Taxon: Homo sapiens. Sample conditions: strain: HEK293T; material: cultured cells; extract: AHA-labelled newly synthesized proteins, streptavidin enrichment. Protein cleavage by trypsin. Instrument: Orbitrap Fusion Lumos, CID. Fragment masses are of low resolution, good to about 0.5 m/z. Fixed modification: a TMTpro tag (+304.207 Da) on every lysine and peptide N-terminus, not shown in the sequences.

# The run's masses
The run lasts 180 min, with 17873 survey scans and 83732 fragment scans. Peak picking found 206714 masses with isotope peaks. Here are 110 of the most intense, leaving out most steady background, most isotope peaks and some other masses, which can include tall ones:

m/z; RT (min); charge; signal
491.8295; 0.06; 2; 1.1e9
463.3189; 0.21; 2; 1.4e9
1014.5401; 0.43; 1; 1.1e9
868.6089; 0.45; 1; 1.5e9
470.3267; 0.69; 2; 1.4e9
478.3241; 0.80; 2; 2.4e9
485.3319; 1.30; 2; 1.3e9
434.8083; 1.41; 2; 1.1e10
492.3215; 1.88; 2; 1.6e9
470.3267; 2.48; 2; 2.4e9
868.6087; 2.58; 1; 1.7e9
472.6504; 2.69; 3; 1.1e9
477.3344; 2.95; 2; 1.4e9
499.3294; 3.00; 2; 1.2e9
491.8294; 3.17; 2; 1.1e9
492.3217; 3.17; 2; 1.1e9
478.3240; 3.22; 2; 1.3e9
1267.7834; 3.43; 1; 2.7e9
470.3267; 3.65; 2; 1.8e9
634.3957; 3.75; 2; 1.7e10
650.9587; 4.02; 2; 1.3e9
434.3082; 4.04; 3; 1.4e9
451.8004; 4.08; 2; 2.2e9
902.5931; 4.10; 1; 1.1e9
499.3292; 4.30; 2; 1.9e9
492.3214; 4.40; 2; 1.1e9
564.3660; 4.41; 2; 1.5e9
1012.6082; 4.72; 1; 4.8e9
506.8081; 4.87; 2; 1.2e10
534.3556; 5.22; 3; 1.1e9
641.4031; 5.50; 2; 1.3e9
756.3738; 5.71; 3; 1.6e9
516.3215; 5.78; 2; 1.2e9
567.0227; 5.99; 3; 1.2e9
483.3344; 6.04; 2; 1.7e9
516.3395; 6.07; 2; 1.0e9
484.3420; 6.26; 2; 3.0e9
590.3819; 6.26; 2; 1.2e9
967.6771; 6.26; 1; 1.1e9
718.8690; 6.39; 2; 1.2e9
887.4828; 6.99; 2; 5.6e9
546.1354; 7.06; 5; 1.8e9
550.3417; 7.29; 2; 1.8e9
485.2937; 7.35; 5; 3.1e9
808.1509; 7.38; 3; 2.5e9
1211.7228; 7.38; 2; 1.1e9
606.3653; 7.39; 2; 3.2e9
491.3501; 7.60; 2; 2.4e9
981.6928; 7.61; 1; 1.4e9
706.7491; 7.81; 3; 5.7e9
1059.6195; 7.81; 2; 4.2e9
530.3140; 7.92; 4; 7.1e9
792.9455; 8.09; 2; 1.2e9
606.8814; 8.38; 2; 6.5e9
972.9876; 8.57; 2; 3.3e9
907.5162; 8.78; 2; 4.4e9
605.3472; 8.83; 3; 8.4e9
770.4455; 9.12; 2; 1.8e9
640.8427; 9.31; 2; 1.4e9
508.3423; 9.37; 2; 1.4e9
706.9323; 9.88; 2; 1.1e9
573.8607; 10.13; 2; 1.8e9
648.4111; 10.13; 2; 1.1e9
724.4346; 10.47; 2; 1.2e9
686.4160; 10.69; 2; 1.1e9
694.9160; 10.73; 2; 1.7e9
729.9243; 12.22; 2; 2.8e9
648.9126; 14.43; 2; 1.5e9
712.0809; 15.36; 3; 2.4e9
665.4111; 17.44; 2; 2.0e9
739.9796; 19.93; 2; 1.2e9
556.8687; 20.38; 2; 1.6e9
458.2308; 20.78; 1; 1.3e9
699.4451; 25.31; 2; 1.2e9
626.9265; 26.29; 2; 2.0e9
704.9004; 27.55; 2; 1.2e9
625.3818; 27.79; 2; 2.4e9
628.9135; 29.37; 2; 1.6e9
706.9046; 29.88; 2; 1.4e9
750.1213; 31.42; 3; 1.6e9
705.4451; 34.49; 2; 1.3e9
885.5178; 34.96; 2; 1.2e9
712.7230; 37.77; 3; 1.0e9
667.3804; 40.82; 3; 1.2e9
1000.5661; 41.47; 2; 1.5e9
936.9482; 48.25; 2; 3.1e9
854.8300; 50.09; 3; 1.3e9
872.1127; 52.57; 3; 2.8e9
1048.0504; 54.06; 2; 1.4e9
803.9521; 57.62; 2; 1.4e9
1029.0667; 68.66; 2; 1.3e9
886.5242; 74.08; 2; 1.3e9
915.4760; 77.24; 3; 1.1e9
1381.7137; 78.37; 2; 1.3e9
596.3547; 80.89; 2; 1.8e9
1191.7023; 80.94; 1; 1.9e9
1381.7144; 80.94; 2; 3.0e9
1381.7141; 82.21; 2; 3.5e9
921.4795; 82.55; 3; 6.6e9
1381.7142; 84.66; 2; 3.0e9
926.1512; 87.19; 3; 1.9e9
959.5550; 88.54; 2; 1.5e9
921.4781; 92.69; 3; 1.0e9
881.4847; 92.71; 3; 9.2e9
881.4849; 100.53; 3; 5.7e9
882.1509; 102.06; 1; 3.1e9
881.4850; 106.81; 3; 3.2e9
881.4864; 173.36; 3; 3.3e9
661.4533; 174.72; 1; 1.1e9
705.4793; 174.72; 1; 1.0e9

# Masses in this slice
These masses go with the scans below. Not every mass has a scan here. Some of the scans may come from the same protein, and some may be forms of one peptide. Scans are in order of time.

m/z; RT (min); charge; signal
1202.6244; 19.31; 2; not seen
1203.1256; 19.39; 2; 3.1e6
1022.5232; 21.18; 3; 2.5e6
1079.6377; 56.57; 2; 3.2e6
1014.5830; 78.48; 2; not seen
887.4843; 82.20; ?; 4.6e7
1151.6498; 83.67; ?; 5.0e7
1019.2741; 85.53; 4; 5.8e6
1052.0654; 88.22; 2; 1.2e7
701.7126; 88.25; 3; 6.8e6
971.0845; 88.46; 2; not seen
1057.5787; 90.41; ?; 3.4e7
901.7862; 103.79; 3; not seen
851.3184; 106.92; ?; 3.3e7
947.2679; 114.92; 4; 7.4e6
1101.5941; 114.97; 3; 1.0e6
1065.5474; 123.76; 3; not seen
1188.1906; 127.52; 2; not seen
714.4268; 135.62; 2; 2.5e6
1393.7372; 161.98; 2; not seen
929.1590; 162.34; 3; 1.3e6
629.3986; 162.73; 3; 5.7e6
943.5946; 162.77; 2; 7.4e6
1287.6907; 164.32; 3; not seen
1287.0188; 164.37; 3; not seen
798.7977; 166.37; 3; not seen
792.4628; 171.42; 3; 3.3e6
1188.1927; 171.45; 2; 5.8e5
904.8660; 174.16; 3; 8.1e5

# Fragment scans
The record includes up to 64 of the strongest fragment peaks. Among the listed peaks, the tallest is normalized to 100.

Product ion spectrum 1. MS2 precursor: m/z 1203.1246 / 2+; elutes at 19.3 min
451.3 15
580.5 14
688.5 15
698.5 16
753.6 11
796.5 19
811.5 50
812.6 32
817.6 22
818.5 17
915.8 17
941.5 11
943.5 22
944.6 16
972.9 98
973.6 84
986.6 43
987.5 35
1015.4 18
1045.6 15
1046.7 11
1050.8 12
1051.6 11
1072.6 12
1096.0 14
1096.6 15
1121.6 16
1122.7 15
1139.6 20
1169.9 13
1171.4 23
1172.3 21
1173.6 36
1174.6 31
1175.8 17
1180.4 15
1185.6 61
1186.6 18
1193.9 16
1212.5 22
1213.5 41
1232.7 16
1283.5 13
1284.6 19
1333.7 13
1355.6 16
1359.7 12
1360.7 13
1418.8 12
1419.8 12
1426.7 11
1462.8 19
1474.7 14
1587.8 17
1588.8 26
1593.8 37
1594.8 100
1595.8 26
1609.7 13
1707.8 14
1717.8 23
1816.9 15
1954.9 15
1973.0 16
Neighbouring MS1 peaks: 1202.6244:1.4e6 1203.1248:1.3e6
What it could be:
1. GQVVENN[Deamidated]SVTEFSEEK	90%
2. GQVVEN[Deamidated]NSVTEFSEEK	5%
From: Serine/threonine-protein kinase RIO2 (RIOK2, Q9BVS4)
Peak assignments (best match): 451.3 y1, 580.5 y2, 688.5 b4, 796.5 y4, 817.6 b5, 943.5 y5, 944.6 y5 13C, 1072.6 y6, 1173.6 y7, 1174.6 y7 13C, 1232.7 b9, 1333.7 b10, 1359.7 y9, 1462.8 b11, 1474.7 y10, 1588.8 y11, 1609.7 b12, 1717.8 y12, 1816.9 y13, 1954.9 b15

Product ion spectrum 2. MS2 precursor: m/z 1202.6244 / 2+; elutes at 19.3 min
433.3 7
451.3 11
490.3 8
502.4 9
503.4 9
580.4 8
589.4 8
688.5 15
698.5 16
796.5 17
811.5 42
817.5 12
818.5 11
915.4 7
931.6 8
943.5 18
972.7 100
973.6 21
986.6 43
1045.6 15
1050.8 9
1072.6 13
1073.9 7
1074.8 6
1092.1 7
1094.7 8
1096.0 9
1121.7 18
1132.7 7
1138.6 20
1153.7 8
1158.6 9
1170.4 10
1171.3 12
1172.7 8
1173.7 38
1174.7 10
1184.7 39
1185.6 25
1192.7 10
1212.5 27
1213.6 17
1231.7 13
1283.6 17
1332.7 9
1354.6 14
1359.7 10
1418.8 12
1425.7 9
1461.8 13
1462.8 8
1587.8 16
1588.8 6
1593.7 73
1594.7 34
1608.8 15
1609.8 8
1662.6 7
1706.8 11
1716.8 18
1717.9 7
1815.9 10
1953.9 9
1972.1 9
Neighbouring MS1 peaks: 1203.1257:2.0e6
Relative to scan 1, this peptide measures about 1.00 Da lighter. Recurring here: scan 1's b5, y1, y2, y4, y5, y6, y7 and y9.
What it could be:
1. GQVVENNSVTEFSEEK	99%
From: Serine/threonine-protein kinase RIO2 (RIOK2, Q9BVS4)
Peak assignments: 433.3 y1-H2O, 451.3 y1, 490.3 b2, 580.4 y2, 589.4 b3, 688.5 b4, 796.5 y4, 817.5 b5, 931.6 b6, 943.5 y5, 1045.6 b7, 1072.6 y6, 1132.7 b8, 1173.7 y7, 1174.7 y7 13C, 1231.7 b9, 1332.7 b10, 1359.7 y9, 1461.8 b11, 1462.8 b11 13C, 1587.8 y11, 1588.8 y11 13C, 1608.8 b12, 1609.8 b12 13C, 1716.8 y12, 1717.9 y12 13C, 1815.9 y13, 1953.9 b15

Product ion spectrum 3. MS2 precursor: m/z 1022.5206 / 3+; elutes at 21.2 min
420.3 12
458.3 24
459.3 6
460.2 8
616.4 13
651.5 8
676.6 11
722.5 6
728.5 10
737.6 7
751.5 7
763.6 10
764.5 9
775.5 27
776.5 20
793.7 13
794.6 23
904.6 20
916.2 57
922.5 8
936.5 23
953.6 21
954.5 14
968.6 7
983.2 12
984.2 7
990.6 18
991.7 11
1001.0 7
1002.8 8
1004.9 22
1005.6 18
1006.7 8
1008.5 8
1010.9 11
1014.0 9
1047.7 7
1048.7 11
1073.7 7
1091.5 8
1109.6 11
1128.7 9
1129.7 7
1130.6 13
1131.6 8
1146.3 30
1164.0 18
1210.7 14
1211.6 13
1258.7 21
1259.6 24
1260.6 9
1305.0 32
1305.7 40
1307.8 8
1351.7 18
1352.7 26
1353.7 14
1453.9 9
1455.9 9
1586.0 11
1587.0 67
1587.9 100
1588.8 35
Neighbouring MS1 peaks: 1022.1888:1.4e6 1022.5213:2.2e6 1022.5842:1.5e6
What it could be:
1. AGDNIPEEQPVASTPTTVSDGEN[Deamidated]K	25%
2. AGDNIPEEQ[Deamidated]PVASTPTTVSDGENK	15%
3. AGDN[Deamidated]IPEEQPVASTPTTVSDGENK	5%
4. other	55%
From: Thioredoxin-related transmembrane protein 2 (TMX2, Q9Y320), if the peptide is right
Peak assignments (best match): 763.6 b12^2, 775.5 b5, 904.6 y15^2, 936.5 y6-H2O, 968.6 y16^2, 1047.7 b18-H2O^2, 1130.6 b8, 1131.6 b8 13C, 1146.3 y19^2, 1258.7 b9, 1259.6 y21^2, 1352.7 y10, 1353.7 y10 13C, 1453.9 y11

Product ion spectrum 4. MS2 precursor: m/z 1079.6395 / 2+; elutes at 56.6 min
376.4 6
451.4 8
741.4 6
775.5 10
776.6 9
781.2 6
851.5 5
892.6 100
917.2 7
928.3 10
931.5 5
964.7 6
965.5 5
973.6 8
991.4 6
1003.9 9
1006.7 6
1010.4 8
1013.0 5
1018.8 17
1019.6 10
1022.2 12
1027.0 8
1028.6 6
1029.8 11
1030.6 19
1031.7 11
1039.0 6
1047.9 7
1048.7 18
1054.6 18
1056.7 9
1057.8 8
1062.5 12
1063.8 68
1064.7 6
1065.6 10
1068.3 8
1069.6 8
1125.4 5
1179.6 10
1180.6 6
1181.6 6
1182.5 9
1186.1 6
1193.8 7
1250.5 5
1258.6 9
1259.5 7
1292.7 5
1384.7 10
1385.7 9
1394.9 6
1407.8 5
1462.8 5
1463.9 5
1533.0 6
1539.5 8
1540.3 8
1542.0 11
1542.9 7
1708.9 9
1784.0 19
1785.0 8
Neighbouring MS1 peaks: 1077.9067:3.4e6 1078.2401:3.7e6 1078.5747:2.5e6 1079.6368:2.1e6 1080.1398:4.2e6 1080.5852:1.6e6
What it could be:
1. APPGPAGLSGGESLLVK	65%
2. ARPRPPGGSGGGSRLK	15%
3. other	20%
From: Striatin-4 (STRN4, Q9NRL3), if the peptide is right
Peak assignments (best match): 376.4 b1, 451.4 y1, 1193.8 y9

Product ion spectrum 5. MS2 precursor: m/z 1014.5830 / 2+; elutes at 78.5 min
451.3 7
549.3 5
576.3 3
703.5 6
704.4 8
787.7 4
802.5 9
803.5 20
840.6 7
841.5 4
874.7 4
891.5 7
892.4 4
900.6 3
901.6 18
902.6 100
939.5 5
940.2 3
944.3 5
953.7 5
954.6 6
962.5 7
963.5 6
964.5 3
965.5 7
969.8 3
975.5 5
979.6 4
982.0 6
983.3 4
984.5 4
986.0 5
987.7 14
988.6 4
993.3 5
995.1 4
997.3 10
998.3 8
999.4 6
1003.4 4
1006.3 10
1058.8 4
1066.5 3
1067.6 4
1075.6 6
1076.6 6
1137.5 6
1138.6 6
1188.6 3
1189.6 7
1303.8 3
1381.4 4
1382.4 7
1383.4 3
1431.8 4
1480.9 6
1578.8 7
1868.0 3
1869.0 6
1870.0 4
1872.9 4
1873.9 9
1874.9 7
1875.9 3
What it could be:
1. EDQTLALLNQFK	90%
From: Spliceosome-associated protein CWC27 homolog (CWC27, Q6UX04)
Peak assignments: 451.3 y1, 549.3 b2, 840.6 y4, 841.5 y4 13C, 891.5 b5, 892.4 b5 13C, 953.7 y5, 962.5 b6, 963.5 b6 13C, 1075.6 b7, 1188.6 b8

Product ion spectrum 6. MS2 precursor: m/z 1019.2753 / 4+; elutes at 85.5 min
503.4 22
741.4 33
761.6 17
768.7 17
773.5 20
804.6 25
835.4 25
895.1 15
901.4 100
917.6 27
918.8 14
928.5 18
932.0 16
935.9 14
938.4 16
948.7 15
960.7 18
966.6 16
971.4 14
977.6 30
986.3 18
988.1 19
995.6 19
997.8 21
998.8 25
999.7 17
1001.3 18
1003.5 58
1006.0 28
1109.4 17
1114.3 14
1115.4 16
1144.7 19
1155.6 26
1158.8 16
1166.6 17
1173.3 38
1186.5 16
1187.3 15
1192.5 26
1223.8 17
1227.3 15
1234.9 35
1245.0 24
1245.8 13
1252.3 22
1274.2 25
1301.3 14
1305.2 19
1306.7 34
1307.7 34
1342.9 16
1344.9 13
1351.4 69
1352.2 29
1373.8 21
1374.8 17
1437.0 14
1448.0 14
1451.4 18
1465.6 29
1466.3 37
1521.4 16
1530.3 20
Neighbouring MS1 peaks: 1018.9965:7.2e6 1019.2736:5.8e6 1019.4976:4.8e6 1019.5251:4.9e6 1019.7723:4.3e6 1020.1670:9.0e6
What it could be:
1. VVPGFIVQGGDPTGTGSGGESIYGAPFKDEFHSR	90%
From: Spliceosome-associated protein CWC27 homolog (CWC27, Q6UX04)
Peak assignments: 503.4 b2, 804.6 b5, 835.4 y21^3, 901.4 y23^3, 917.6 b6, 918.8 b6 13C, 1144.7 b8 or y18^2, 1173.3 y19^2, 1223.8 y20^2, 1252.3 y21^2, 1351.4 y23^2, 1373.8 b11, 1374.8 b11 13C, 1465.6 y26^2

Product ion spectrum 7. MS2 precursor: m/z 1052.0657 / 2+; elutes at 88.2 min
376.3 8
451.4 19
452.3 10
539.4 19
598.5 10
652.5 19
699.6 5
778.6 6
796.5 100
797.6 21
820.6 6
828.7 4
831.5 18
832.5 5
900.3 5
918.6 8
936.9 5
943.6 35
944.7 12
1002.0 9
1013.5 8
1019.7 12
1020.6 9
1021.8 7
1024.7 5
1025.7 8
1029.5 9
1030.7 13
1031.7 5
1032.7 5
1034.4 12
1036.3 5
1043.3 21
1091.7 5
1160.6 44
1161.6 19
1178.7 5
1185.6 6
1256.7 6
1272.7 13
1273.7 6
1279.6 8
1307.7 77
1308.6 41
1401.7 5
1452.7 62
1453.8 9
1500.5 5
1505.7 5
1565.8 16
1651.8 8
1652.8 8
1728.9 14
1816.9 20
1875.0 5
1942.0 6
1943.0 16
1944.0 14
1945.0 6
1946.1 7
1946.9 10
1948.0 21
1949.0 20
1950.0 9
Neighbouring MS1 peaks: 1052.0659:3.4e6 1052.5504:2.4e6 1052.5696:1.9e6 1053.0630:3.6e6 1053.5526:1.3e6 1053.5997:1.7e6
What it could be:
1. FSYESELFPTFK	99%
From: Serine/threonine-protein kinase RIO2 (RIOK2, Q9BVS4)
Peak assignments: 451.4 y1, 452.3 b1, 539.4 b2, 598.5 y2, 699.6 y3, 778.6 y4-H2O, 796.5 y4, 797.6 y4 13C, 831.5 b4, 832.5 b4 13C, 918.6 b5, 943.6 y5, 944.7 y5 13C, 1029.5 b6-H2O, 1043.3 parent-H2O^2, 1160.6 b7, 1161.6 b7 13C, 1185.6 y7, 1272.7 y8, 1273.7 y8 13C, 1279.6 a8, 1307.7 b8, 1308.6 b8 13C, 1401.7 y9, 1505.7 b10, 1651.8 y11

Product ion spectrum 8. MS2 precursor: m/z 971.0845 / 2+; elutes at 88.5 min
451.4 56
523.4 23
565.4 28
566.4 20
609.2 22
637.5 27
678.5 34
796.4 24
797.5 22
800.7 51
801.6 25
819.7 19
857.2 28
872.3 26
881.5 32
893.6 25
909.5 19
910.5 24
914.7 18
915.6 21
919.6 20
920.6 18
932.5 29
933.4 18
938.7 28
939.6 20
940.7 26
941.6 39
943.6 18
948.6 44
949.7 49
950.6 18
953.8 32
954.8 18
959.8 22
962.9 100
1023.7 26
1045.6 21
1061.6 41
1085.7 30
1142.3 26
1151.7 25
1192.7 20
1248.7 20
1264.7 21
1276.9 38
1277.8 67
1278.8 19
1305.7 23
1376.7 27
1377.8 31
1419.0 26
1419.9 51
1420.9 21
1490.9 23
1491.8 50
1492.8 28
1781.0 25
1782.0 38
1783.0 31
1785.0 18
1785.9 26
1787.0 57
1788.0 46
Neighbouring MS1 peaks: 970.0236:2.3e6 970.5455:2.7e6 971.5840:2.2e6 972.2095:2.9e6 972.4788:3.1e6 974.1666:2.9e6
What it could be:
1. FATGDIIQIINK	90%
From: 55 kDa erythrocyte membrane protein (MPP1, Q00013)
Peak assignments: 451.4 y1, 523.4 b2, 565.4 y2, 678.5 y3, 796.4 b5, 909.5 b6, 919.6 y5, 1376.7 b10, 1419.0 y10, 1490.9 b11

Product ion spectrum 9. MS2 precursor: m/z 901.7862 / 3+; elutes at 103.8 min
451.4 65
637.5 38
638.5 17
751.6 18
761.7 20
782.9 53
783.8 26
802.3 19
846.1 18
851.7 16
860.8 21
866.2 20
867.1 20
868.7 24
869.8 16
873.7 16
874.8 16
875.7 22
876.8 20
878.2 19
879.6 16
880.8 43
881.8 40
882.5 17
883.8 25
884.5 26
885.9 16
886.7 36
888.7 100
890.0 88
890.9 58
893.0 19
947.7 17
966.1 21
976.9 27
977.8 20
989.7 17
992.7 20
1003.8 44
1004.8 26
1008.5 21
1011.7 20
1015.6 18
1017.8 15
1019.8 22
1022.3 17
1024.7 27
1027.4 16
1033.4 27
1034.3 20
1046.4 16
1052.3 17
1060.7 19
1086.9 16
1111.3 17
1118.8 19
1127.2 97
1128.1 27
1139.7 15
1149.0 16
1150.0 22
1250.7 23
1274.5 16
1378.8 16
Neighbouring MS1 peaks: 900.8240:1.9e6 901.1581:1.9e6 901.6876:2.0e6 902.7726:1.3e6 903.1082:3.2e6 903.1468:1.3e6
What it could be:
1. QFNENEAIQWMQENWK	99%
From: Very long chain fatty acid elongase 6 (ELOVL6, Q9H5J4)
Peak assignments: 451.4 y1, 637.5 y2, 638.5 y2 13C, 751.6 y3, 782.9 b10^2, 1008.5 y5, 1127.2 b15^2, 1139.7 y6, 1250.7 b8, 1378.8 b9

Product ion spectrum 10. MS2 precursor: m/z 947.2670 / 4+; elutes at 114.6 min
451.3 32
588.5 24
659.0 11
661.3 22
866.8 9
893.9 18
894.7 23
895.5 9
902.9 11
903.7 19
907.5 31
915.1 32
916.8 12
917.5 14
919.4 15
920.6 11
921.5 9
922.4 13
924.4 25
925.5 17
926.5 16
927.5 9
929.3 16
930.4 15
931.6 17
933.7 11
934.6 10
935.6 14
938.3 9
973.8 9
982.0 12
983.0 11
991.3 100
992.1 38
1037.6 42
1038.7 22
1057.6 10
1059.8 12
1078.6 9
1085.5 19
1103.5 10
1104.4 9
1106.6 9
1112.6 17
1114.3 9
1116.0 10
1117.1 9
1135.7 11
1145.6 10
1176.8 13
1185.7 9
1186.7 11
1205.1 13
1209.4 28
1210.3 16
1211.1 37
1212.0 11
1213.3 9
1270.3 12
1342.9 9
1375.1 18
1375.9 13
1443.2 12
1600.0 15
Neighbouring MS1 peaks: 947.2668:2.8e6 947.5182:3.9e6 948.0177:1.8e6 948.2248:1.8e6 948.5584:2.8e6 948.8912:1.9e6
What it could be:
1. LDYNNIPTVVFSHPPIGTVGLTEDEAIHK as its M+1 isotope	60%
2. LDYNN[Deamidated]IPTVVFSHPPIGTVGLTEDEAIHK	10%
3. LDYN[Deamidated]NIPTVVFSHPPIGTVGLTEDEAIHK	10%
4. other	20%
From: Glutathione reductase, mitochondrial (GSR, P00390), if the peptide is right
Peak assignments (best match): 451.3 y1, 588.5 y2, 661.3 y16^3, 907.5 b5-NH3, 924.4 b5, 925.5 b5 13C, 991.3 y16^2, 1037.6 b6, 1038.7 b6 13C, 1059.8 y17^2, 1103.5 y18^2, 1135.7 b18^2, 1145.6 y7, 1270.3 b21^2, 1375.1 y23^2, 1443.2 b24^2

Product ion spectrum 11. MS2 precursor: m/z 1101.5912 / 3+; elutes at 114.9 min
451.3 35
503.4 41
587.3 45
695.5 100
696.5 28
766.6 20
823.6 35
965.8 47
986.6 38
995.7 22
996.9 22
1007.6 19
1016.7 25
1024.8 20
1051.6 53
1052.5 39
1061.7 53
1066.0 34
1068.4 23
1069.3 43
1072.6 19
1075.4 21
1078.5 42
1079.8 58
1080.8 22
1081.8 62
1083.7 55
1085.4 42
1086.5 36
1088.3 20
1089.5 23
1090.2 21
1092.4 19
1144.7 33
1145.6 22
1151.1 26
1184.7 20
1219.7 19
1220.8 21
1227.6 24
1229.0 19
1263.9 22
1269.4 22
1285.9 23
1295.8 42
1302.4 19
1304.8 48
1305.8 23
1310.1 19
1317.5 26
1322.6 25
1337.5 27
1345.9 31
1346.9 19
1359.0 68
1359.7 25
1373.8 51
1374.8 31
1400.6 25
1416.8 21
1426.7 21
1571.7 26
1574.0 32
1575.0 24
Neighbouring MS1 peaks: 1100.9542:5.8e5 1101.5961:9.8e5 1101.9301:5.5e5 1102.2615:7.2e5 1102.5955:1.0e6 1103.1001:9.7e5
Compared with scan 6, this peptide measures about 771.32 Da lighter. Shared peaks include that scan's b2 and b11. Shifted by that mass, divided by the ion's charge: scan 6's y23^2 to 965.8 (y17^2 here), y26^2 to 1079.8 (y20^2 here).
What it could be:
1. VVPGFIVQGGDPTGTGSGGESIYGAPFK	90%
From: Spliceosome-associated protein CWC27 homolog (CWC27, Q6UX04)
Peak assignments: 451.3 y1, 503.4 b2, 695.5 y3, 696.5 y3 13C, 766.6 y4, 823.6 y5, 965.8 y17^2, 986.6 y6, 1016.7 b7, 1051.6 y19^2, 1079.8 y20^2, 1144.7 b8, 1145.6 b8 13C, 1184.7 b9-NH3 or y22-H2O^2, 1269.4 b24^2, 1295.8 b25-H2O^2, 1304.8 b25^2, 1373.8 b11, 1374.8 b11 13C, 1400.6 y26^2, 1426.7 b27^2, 1574.0 y13, 1575.0 y13 13C

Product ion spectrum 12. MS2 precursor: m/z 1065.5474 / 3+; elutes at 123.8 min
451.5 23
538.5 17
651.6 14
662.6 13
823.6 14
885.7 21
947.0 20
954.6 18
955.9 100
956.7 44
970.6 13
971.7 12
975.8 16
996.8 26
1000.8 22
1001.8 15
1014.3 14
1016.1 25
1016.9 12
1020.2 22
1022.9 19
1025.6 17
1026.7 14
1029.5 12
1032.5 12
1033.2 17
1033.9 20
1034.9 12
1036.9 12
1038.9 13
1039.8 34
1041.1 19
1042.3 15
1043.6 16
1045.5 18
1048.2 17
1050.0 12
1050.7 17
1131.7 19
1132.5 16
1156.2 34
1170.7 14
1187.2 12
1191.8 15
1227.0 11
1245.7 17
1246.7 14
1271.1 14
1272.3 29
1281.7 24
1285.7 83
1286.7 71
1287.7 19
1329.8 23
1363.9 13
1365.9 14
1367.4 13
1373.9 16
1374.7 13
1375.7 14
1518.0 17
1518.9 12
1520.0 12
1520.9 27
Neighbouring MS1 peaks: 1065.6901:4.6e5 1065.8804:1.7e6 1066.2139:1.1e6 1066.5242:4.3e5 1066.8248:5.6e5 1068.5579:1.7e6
What it could be:
1. ELFEFVTDPSITHENMDAYLSK	99%
From: Serine/threonine-protein kinase RIO1 (RIOK1, Q9BRS2)
Peak assignments: 451.5 y1, 538.5 y2, 651.6 y3, 823.6 b4, 885.7 y5, 955.9 y14^2, 970.6 b5, 975.8 b14^2, 1000.8 y6, 1001.8 y6 13C, 1131.7 y7, 1132.5 y7 13C, 1245.7 y8, 1246.7 y8 13C, 1285.7 b8, 1286.7 b8 13C, 1363.9 b21-H2O^2

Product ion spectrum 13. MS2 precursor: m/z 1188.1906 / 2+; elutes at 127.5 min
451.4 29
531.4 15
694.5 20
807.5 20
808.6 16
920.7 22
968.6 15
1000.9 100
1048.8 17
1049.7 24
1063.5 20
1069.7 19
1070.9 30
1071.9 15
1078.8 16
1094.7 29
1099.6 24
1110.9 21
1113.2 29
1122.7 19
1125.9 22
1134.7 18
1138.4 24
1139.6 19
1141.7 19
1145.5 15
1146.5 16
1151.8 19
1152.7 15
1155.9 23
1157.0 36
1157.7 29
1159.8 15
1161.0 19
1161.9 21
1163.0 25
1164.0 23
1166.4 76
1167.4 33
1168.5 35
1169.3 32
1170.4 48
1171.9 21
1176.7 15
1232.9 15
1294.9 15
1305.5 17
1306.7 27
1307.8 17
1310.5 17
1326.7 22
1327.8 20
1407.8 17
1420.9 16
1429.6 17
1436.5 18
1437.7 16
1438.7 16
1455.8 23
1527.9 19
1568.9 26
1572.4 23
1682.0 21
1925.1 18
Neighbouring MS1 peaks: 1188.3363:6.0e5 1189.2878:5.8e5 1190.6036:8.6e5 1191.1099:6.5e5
What it could be:
1. LLYLLQQETSSTELK as its M+1 isotope	90%
Peak assignments: 451.4 y1, 531.4 b2, 694.5 b3, 807.5 b4, 920.7 b5, 968.6 y6, 1048.8 b6, 1069.7 y7, 1159.8 b7-NH3, 1176.7 b7, 1326.7 y9, 1327.8 y9 13C, 1682.0 b12

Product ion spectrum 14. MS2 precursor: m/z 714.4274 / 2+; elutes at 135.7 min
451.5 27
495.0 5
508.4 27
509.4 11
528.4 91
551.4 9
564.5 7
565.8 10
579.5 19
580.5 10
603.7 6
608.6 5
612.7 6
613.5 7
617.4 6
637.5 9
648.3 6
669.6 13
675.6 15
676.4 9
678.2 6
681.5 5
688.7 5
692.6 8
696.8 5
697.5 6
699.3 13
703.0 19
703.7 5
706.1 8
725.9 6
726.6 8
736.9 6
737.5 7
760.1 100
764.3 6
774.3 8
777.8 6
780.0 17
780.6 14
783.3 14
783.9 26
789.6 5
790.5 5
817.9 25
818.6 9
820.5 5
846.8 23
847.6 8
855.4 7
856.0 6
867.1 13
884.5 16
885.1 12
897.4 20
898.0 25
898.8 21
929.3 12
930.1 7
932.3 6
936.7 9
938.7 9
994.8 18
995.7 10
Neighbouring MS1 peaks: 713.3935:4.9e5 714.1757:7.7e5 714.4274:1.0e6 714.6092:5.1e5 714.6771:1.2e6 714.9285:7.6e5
What it could be: no reliable match

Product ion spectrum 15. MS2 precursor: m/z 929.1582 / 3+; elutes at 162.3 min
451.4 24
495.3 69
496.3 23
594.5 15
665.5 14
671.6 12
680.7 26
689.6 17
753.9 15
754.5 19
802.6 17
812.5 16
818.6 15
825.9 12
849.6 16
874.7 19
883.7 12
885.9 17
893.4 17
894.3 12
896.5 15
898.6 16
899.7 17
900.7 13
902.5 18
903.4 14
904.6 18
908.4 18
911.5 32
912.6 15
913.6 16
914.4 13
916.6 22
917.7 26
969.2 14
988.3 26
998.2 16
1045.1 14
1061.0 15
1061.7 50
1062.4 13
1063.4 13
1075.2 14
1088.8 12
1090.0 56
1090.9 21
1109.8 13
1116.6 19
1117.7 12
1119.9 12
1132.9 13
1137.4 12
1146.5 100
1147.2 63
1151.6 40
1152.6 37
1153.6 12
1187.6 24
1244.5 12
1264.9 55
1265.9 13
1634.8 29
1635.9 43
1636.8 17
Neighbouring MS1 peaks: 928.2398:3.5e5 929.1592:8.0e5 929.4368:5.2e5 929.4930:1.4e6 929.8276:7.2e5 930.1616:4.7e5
What it could be:
1. ATLVLNSLQDFQPELFGLPSYE	90%
From: Pseudouridine-5'-phosphatase (PUDP, Q08623)
Peak assignments: 495.3 y4, 496.3 y4 13C, 665.5 y6, 689.6 b4, 753.9 b11^2, 802.6 b5, 812.5 y7, 898.6 b6-H2O, 916.6 b6, 1061.0 b16^2, 1088.8 a8, 1090.0 b17^2, 1116.6 b8, 1117.7 b8 13C, 1146.5 b18^2, 1151.6 y10, 1634.8 b12

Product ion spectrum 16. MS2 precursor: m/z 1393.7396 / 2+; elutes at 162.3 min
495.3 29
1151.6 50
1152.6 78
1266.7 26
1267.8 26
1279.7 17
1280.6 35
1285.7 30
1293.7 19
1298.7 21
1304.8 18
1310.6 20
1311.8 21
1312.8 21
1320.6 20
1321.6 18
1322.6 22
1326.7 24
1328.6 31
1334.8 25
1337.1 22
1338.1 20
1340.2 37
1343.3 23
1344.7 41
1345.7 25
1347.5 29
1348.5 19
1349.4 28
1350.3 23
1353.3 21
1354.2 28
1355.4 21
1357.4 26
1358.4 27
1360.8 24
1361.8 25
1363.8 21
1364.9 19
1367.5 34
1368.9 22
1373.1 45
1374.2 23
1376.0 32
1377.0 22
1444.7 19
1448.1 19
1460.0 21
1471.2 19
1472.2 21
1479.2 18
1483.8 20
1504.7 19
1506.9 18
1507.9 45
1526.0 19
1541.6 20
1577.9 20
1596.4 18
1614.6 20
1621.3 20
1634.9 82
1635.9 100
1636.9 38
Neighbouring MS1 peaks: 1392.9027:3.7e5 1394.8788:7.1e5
What it could be:
1. ATLVLNSLQDFQPELFGLPSYE as its M+1 isotope	20%
2. ATLVLN[Deamidated]SLQDFQPELFGLPSYE	10%
3. other	70%
From: Pseudouridine-5'-phosphatase (PUDP, Q08623), if the peptide is right
Peak assignments (best match): 495.3 y4, 1151.6 y10, 1279.7 y11, 1506.9 b11, 1541.6 y13, 1634.9 b12, 1635.9 b12 13C

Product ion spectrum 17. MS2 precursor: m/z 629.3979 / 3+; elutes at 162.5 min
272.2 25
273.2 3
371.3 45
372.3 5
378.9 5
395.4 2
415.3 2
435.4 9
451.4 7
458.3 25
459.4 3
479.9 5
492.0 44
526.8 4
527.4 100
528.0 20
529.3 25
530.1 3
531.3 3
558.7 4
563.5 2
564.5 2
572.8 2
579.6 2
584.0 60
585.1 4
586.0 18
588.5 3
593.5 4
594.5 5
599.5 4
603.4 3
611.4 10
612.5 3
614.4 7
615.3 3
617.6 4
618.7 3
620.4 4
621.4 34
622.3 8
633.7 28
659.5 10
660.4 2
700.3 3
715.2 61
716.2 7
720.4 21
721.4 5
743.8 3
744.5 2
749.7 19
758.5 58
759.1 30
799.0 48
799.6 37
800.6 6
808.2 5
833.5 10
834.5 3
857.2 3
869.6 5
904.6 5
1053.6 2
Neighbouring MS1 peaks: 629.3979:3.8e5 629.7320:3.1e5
What it could be:
1. AVLAPLIALVYSVPR	99%
From: Thioredoxin-related transmembrane protein 2 (TMX2, Q9Y320)
Peak assignments: 272.2 y2, 371.3 y3, 372.3 y3 13C, 435.4 b6^2, 458.3 y4, 459.4 y4 13C, 492.0 b7^2, 527.4 b8^2, 584.0 b9^2, 588.5 b3, 603.4 y5-H2O, 614.4 y11^2, 621.4 y5, 622.3 y5 13C, 633.7 b10^2, 659.5 b4, 660.4 b4 13C, 715.2 b11^2, 720.4 y6, 721.4 y6 13C, 749.7 b12-H2O^2, 758.5 b12^2, 799.0 b13-H2O^2, 833.5 y7, 834.5 y7 13C, 869.6 b6, 904.6 y8

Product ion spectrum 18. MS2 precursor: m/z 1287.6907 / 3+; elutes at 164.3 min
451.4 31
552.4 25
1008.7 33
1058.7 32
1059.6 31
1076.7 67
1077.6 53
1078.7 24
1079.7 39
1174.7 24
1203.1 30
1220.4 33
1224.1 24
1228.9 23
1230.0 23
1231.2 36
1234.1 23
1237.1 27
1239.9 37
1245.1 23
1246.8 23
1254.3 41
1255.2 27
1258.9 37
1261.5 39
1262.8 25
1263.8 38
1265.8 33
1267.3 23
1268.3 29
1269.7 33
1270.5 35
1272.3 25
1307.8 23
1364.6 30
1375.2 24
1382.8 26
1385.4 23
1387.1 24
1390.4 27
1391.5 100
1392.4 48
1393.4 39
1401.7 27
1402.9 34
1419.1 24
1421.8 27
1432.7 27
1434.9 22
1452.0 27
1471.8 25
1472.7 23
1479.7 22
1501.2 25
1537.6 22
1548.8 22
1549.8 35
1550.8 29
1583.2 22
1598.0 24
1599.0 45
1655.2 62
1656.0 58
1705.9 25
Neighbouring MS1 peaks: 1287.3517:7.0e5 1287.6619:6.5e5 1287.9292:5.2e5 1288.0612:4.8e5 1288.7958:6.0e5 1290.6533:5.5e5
What it could be:
1. DNQLTSLPLDFGTWTSMVELN[Deamidated]LATNQLTK as its M+1 isotope	85%
2. other	15%
From: Leucine-rich repeat protein SHOC-2 (SHOC2, Q9UQ13)
Peak assignments: 451.4 y1, 552.4 y2, 1008.7 y6, 1076.7 b7, 1079.7 y7, 1174.7 y8-H2O, 1220.4 b19^2, 1268.3 b20-H2O^2, 1269.7 b9-NH3, 1307.8 y9, 1391.5 b22^2, 1548.8 b11, 1549.8 y11, 1550.8 y11 13C, 1655.2 b27^2

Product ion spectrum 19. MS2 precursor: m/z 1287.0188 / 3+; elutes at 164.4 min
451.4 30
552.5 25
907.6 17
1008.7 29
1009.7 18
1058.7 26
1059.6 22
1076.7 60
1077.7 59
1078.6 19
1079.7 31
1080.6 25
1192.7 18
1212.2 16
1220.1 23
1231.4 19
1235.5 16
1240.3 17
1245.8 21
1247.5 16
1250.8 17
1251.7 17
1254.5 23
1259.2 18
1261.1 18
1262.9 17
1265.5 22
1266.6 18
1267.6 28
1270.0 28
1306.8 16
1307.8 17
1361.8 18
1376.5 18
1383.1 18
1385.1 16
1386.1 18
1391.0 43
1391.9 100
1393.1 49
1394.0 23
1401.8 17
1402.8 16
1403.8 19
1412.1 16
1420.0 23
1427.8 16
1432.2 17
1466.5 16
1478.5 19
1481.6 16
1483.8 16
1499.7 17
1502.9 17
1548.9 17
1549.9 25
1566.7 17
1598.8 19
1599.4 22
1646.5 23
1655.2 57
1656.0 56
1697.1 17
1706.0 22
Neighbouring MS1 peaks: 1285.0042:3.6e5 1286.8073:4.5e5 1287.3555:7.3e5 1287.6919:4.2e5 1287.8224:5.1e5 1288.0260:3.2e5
What it could be:
1. DNQLTSLPLDFGTWTSMVELNLATNQLTK	90%
From: Leucine-rich repeat protein SHOC-2 (SHOC2, Q9UQ13)
Peak assignments: 451.4 y1, 552.5 y2, 907.6 y5, 1008.7 y6, 1009.7 y6 13C, 1058.7 b7-H2O, 1076.7 b7, 1079.7 y7, 1080.6 y7 13C, 1192.7 y8, 1306.8 y9, 1391.0 b22^2, 1401.8 b10, 1402.8 b10 13C, 1420.0 y10, 1548.9 b11 or y11, 1599.4 y26^2

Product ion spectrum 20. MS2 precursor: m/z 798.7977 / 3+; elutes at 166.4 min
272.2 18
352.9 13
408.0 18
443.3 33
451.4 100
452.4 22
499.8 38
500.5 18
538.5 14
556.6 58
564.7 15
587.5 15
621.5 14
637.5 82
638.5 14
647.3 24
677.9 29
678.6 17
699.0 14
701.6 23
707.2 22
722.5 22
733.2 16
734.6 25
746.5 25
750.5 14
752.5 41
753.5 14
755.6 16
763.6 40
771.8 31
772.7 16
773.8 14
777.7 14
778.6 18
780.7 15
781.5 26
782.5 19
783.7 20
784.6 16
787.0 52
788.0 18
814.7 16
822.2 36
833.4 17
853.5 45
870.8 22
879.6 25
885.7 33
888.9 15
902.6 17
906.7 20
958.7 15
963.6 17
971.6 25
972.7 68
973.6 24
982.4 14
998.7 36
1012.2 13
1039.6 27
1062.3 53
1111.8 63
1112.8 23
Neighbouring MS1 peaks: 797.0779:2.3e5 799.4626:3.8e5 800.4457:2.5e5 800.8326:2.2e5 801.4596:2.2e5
What it could be:
1. ILGILALIDEGETDWK	99%
From: Inorganic pyrophosphatase 2, mitochondrial (PPA2, Q9H2U2)
Peak assignments: 451.4 y1, 452.4 y1 13C, 556.6 b8^2, 637.5 y2, 638.5 y2 13C, 678.6 b10^2, 699.0 y9^2, 701.6 b4, 707.2 b11^2, 752.5 y3, 753.5 y3 13C, 755.6 y10^2, 771.8 b12^2, 814.7 b5, 822.2 b13^2, 853.5 y4, 879.6 b14^2, 885.7 b6, 963.6 b15-H2O^2, 972.7 b15^2, 982.4 y5, 998.7 b7, 1039.6 y6, 1111.8 b8, 1112.8 b8 13C

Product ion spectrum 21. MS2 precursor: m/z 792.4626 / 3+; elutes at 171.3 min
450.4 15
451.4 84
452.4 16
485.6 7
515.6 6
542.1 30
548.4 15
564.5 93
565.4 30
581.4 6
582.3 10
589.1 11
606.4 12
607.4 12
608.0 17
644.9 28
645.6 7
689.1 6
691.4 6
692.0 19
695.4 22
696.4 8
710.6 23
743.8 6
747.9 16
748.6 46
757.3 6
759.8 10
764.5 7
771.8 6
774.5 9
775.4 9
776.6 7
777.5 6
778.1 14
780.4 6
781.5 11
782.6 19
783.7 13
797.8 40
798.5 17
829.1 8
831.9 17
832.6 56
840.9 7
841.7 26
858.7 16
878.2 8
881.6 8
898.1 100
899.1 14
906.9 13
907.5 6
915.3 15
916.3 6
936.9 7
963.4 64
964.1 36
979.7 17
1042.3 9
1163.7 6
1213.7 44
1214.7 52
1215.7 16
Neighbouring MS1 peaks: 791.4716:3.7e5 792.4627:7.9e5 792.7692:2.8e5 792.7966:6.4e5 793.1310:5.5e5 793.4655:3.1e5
What it could be:
1. IFEFQLMPALVSMLK	99%
From: Programmed cell death protein 2-like (PDCD2L, Q9BRP1)
Peak assignments: 451.4 y1, 452.4 y1 13C, 564.5 y2, 607.4 b7^2, 691.4 b9^2, 747.9 b10^2, 764.5 y4-H2O, 782.6 y4, 797.8 b11^2, 841.7 y12^2, 881.6 y5, 906.9 b13^2, 963.4 b14^2, 979.7 y14^2, 1213.7 b7

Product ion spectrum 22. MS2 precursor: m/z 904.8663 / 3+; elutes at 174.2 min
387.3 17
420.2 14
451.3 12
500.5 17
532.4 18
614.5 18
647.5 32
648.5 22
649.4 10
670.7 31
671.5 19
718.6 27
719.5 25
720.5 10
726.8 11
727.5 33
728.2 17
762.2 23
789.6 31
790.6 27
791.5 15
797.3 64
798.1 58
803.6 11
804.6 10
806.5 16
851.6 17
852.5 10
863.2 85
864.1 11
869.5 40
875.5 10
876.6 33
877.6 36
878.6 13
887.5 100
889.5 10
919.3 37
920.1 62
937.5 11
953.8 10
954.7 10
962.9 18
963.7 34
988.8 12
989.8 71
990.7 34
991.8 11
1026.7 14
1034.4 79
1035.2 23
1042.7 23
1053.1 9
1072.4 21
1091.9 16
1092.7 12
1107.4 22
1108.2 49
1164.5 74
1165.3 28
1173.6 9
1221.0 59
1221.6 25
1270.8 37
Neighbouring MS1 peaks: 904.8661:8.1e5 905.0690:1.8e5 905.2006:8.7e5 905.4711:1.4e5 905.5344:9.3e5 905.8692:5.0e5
What it could be:
1. WLAQPYYLLSALLSAAFLLVR	90%
From: Thioredoxin-related transmembrane protein 2 (TMX2, Q9Y320)
Peak assignments: 387.3 y3, 500.5 y4, 647.5 y5, 718.6 y6, 789.6 y7, 797.3 b11-H2O^2, 803.6 b4, 876.6 y8, 919.3 b13^2, 953.8 b14-H2O^2, 962.9 b14^2, 989.8 y9, 990.7 y9 13C, 1107.4 b17^2

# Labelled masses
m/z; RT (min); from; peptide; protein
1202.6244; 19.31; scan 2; GQVVENNSVTEFSEEK; RIOK2
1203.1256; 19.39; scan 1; GQVVENN[Deamidated]SVTEFSEEK (site uncertain); RIOK2
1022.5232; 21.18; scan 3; AGDNIPEEQPVASTPTTVSDGEN[Deamidated]K (only a guess); TMX2, if the peptide is right
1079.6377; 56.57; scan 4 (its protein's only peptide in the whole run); APPGPAGLSGGESLLVK (uncertain); STRN4, if the peptide is right (rests on one peptide)
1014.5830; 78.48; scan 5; EDQTLALLNQFK; CWC27
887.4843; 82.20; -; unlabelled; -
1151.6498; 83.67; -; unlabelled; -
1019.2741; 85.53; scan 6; VVPGFIVQGGDPTGTGSGGESIYGAPFKDEFHSR; CWC27
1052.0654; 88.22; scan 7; FSYESELFPTFK; RIOK2
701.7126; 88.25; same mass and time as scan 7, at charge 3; FSYESELFPTFK; RIOK2
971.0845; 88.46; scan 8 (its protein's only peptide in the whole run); FATGDIIQIINK; MPP1 (rests on one peptide)
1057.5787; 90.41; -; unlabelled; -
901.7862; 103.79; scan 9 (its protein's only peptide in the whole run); QFNENEAIQWMQENWK; ELOVL6 (rests on one peptide)
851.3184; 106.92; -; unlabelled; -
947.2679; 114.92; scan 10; LDYNNIPTVVFSHPPIGTVGLTEDEAIHK as its M+1 isotope (uncertain); GSR, if the peptide is right
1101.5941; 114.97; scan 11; VVPGFIVQGGDPTGTGSGGESIYGAPFK; CWC27
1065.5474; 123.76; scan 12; ELFEFVTDPSITHENMDAYLSK; RIOK1
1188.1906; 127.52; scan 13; LLYLLQQETSSTELK as its M+1 isotope; -
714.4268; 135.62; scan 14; unlabelled; -
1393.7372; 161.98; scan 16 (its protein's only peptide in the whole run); ATLVLNSLQDFQPELFGLPSYE as its M+1 isotope (only a guess); PUDP, if the peptide is right (rests on one peptide)
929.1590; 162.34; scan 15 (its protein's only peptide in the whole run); ATLVLNSLQDFQPELFGLPSYE; PUDP (rests on one peptide)
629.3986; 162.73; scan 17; AVLAPLIALVYSVPR; TMX2
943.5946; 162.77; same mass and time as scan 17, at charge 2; AVLAPLIALVYSVPR; TMX2
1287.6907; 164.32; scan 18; DNQLTSLPLDFGTWTSMVELN[Deamidated]LATNQLTK as its M+1 isotope; SHOC2
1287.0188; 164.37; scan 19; DNQLTSLPLDFGTWTSMVELNLATNQLTK; SHOC2
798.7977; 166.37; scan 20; ILGILALIDEGETDWK; PPA2
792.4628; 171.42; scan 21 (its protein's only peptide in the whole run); IFEFQLMPALVSMLK; PDCD2L (rests on one peptide)
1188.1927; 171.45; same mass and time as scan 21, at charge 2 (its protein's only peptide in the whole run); IFEFQLMPALVSMLK; PDCD2L (rests on one peptide)
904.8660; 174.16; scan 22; WLAQPYYLLSALLSAAFLLVR; TMX2

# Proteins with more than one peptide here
- Scans 1, 2 and 7: 2 peptides of Serine/threonine-protein kinase RIO2 (RIOK2, Q9BVS4). These scans cover residues 277-288 and 405-420 of its 552 residues.
- Scans 5, 6 and 11: 3 peptides of Spliceosome-associated protein CWC27 homolog (CWC27, Q6UX04). These scans cover residues 57-90 and 382-393 of its 472 residues.
- Scans 17 and 22: 2 peptides of Thioredoxin-related transmembrane protein 2 (TMX2, Q9Y320). These scans cover residues 2-16 and 20-40 of its 296 residues. Scan 3 may belong here too.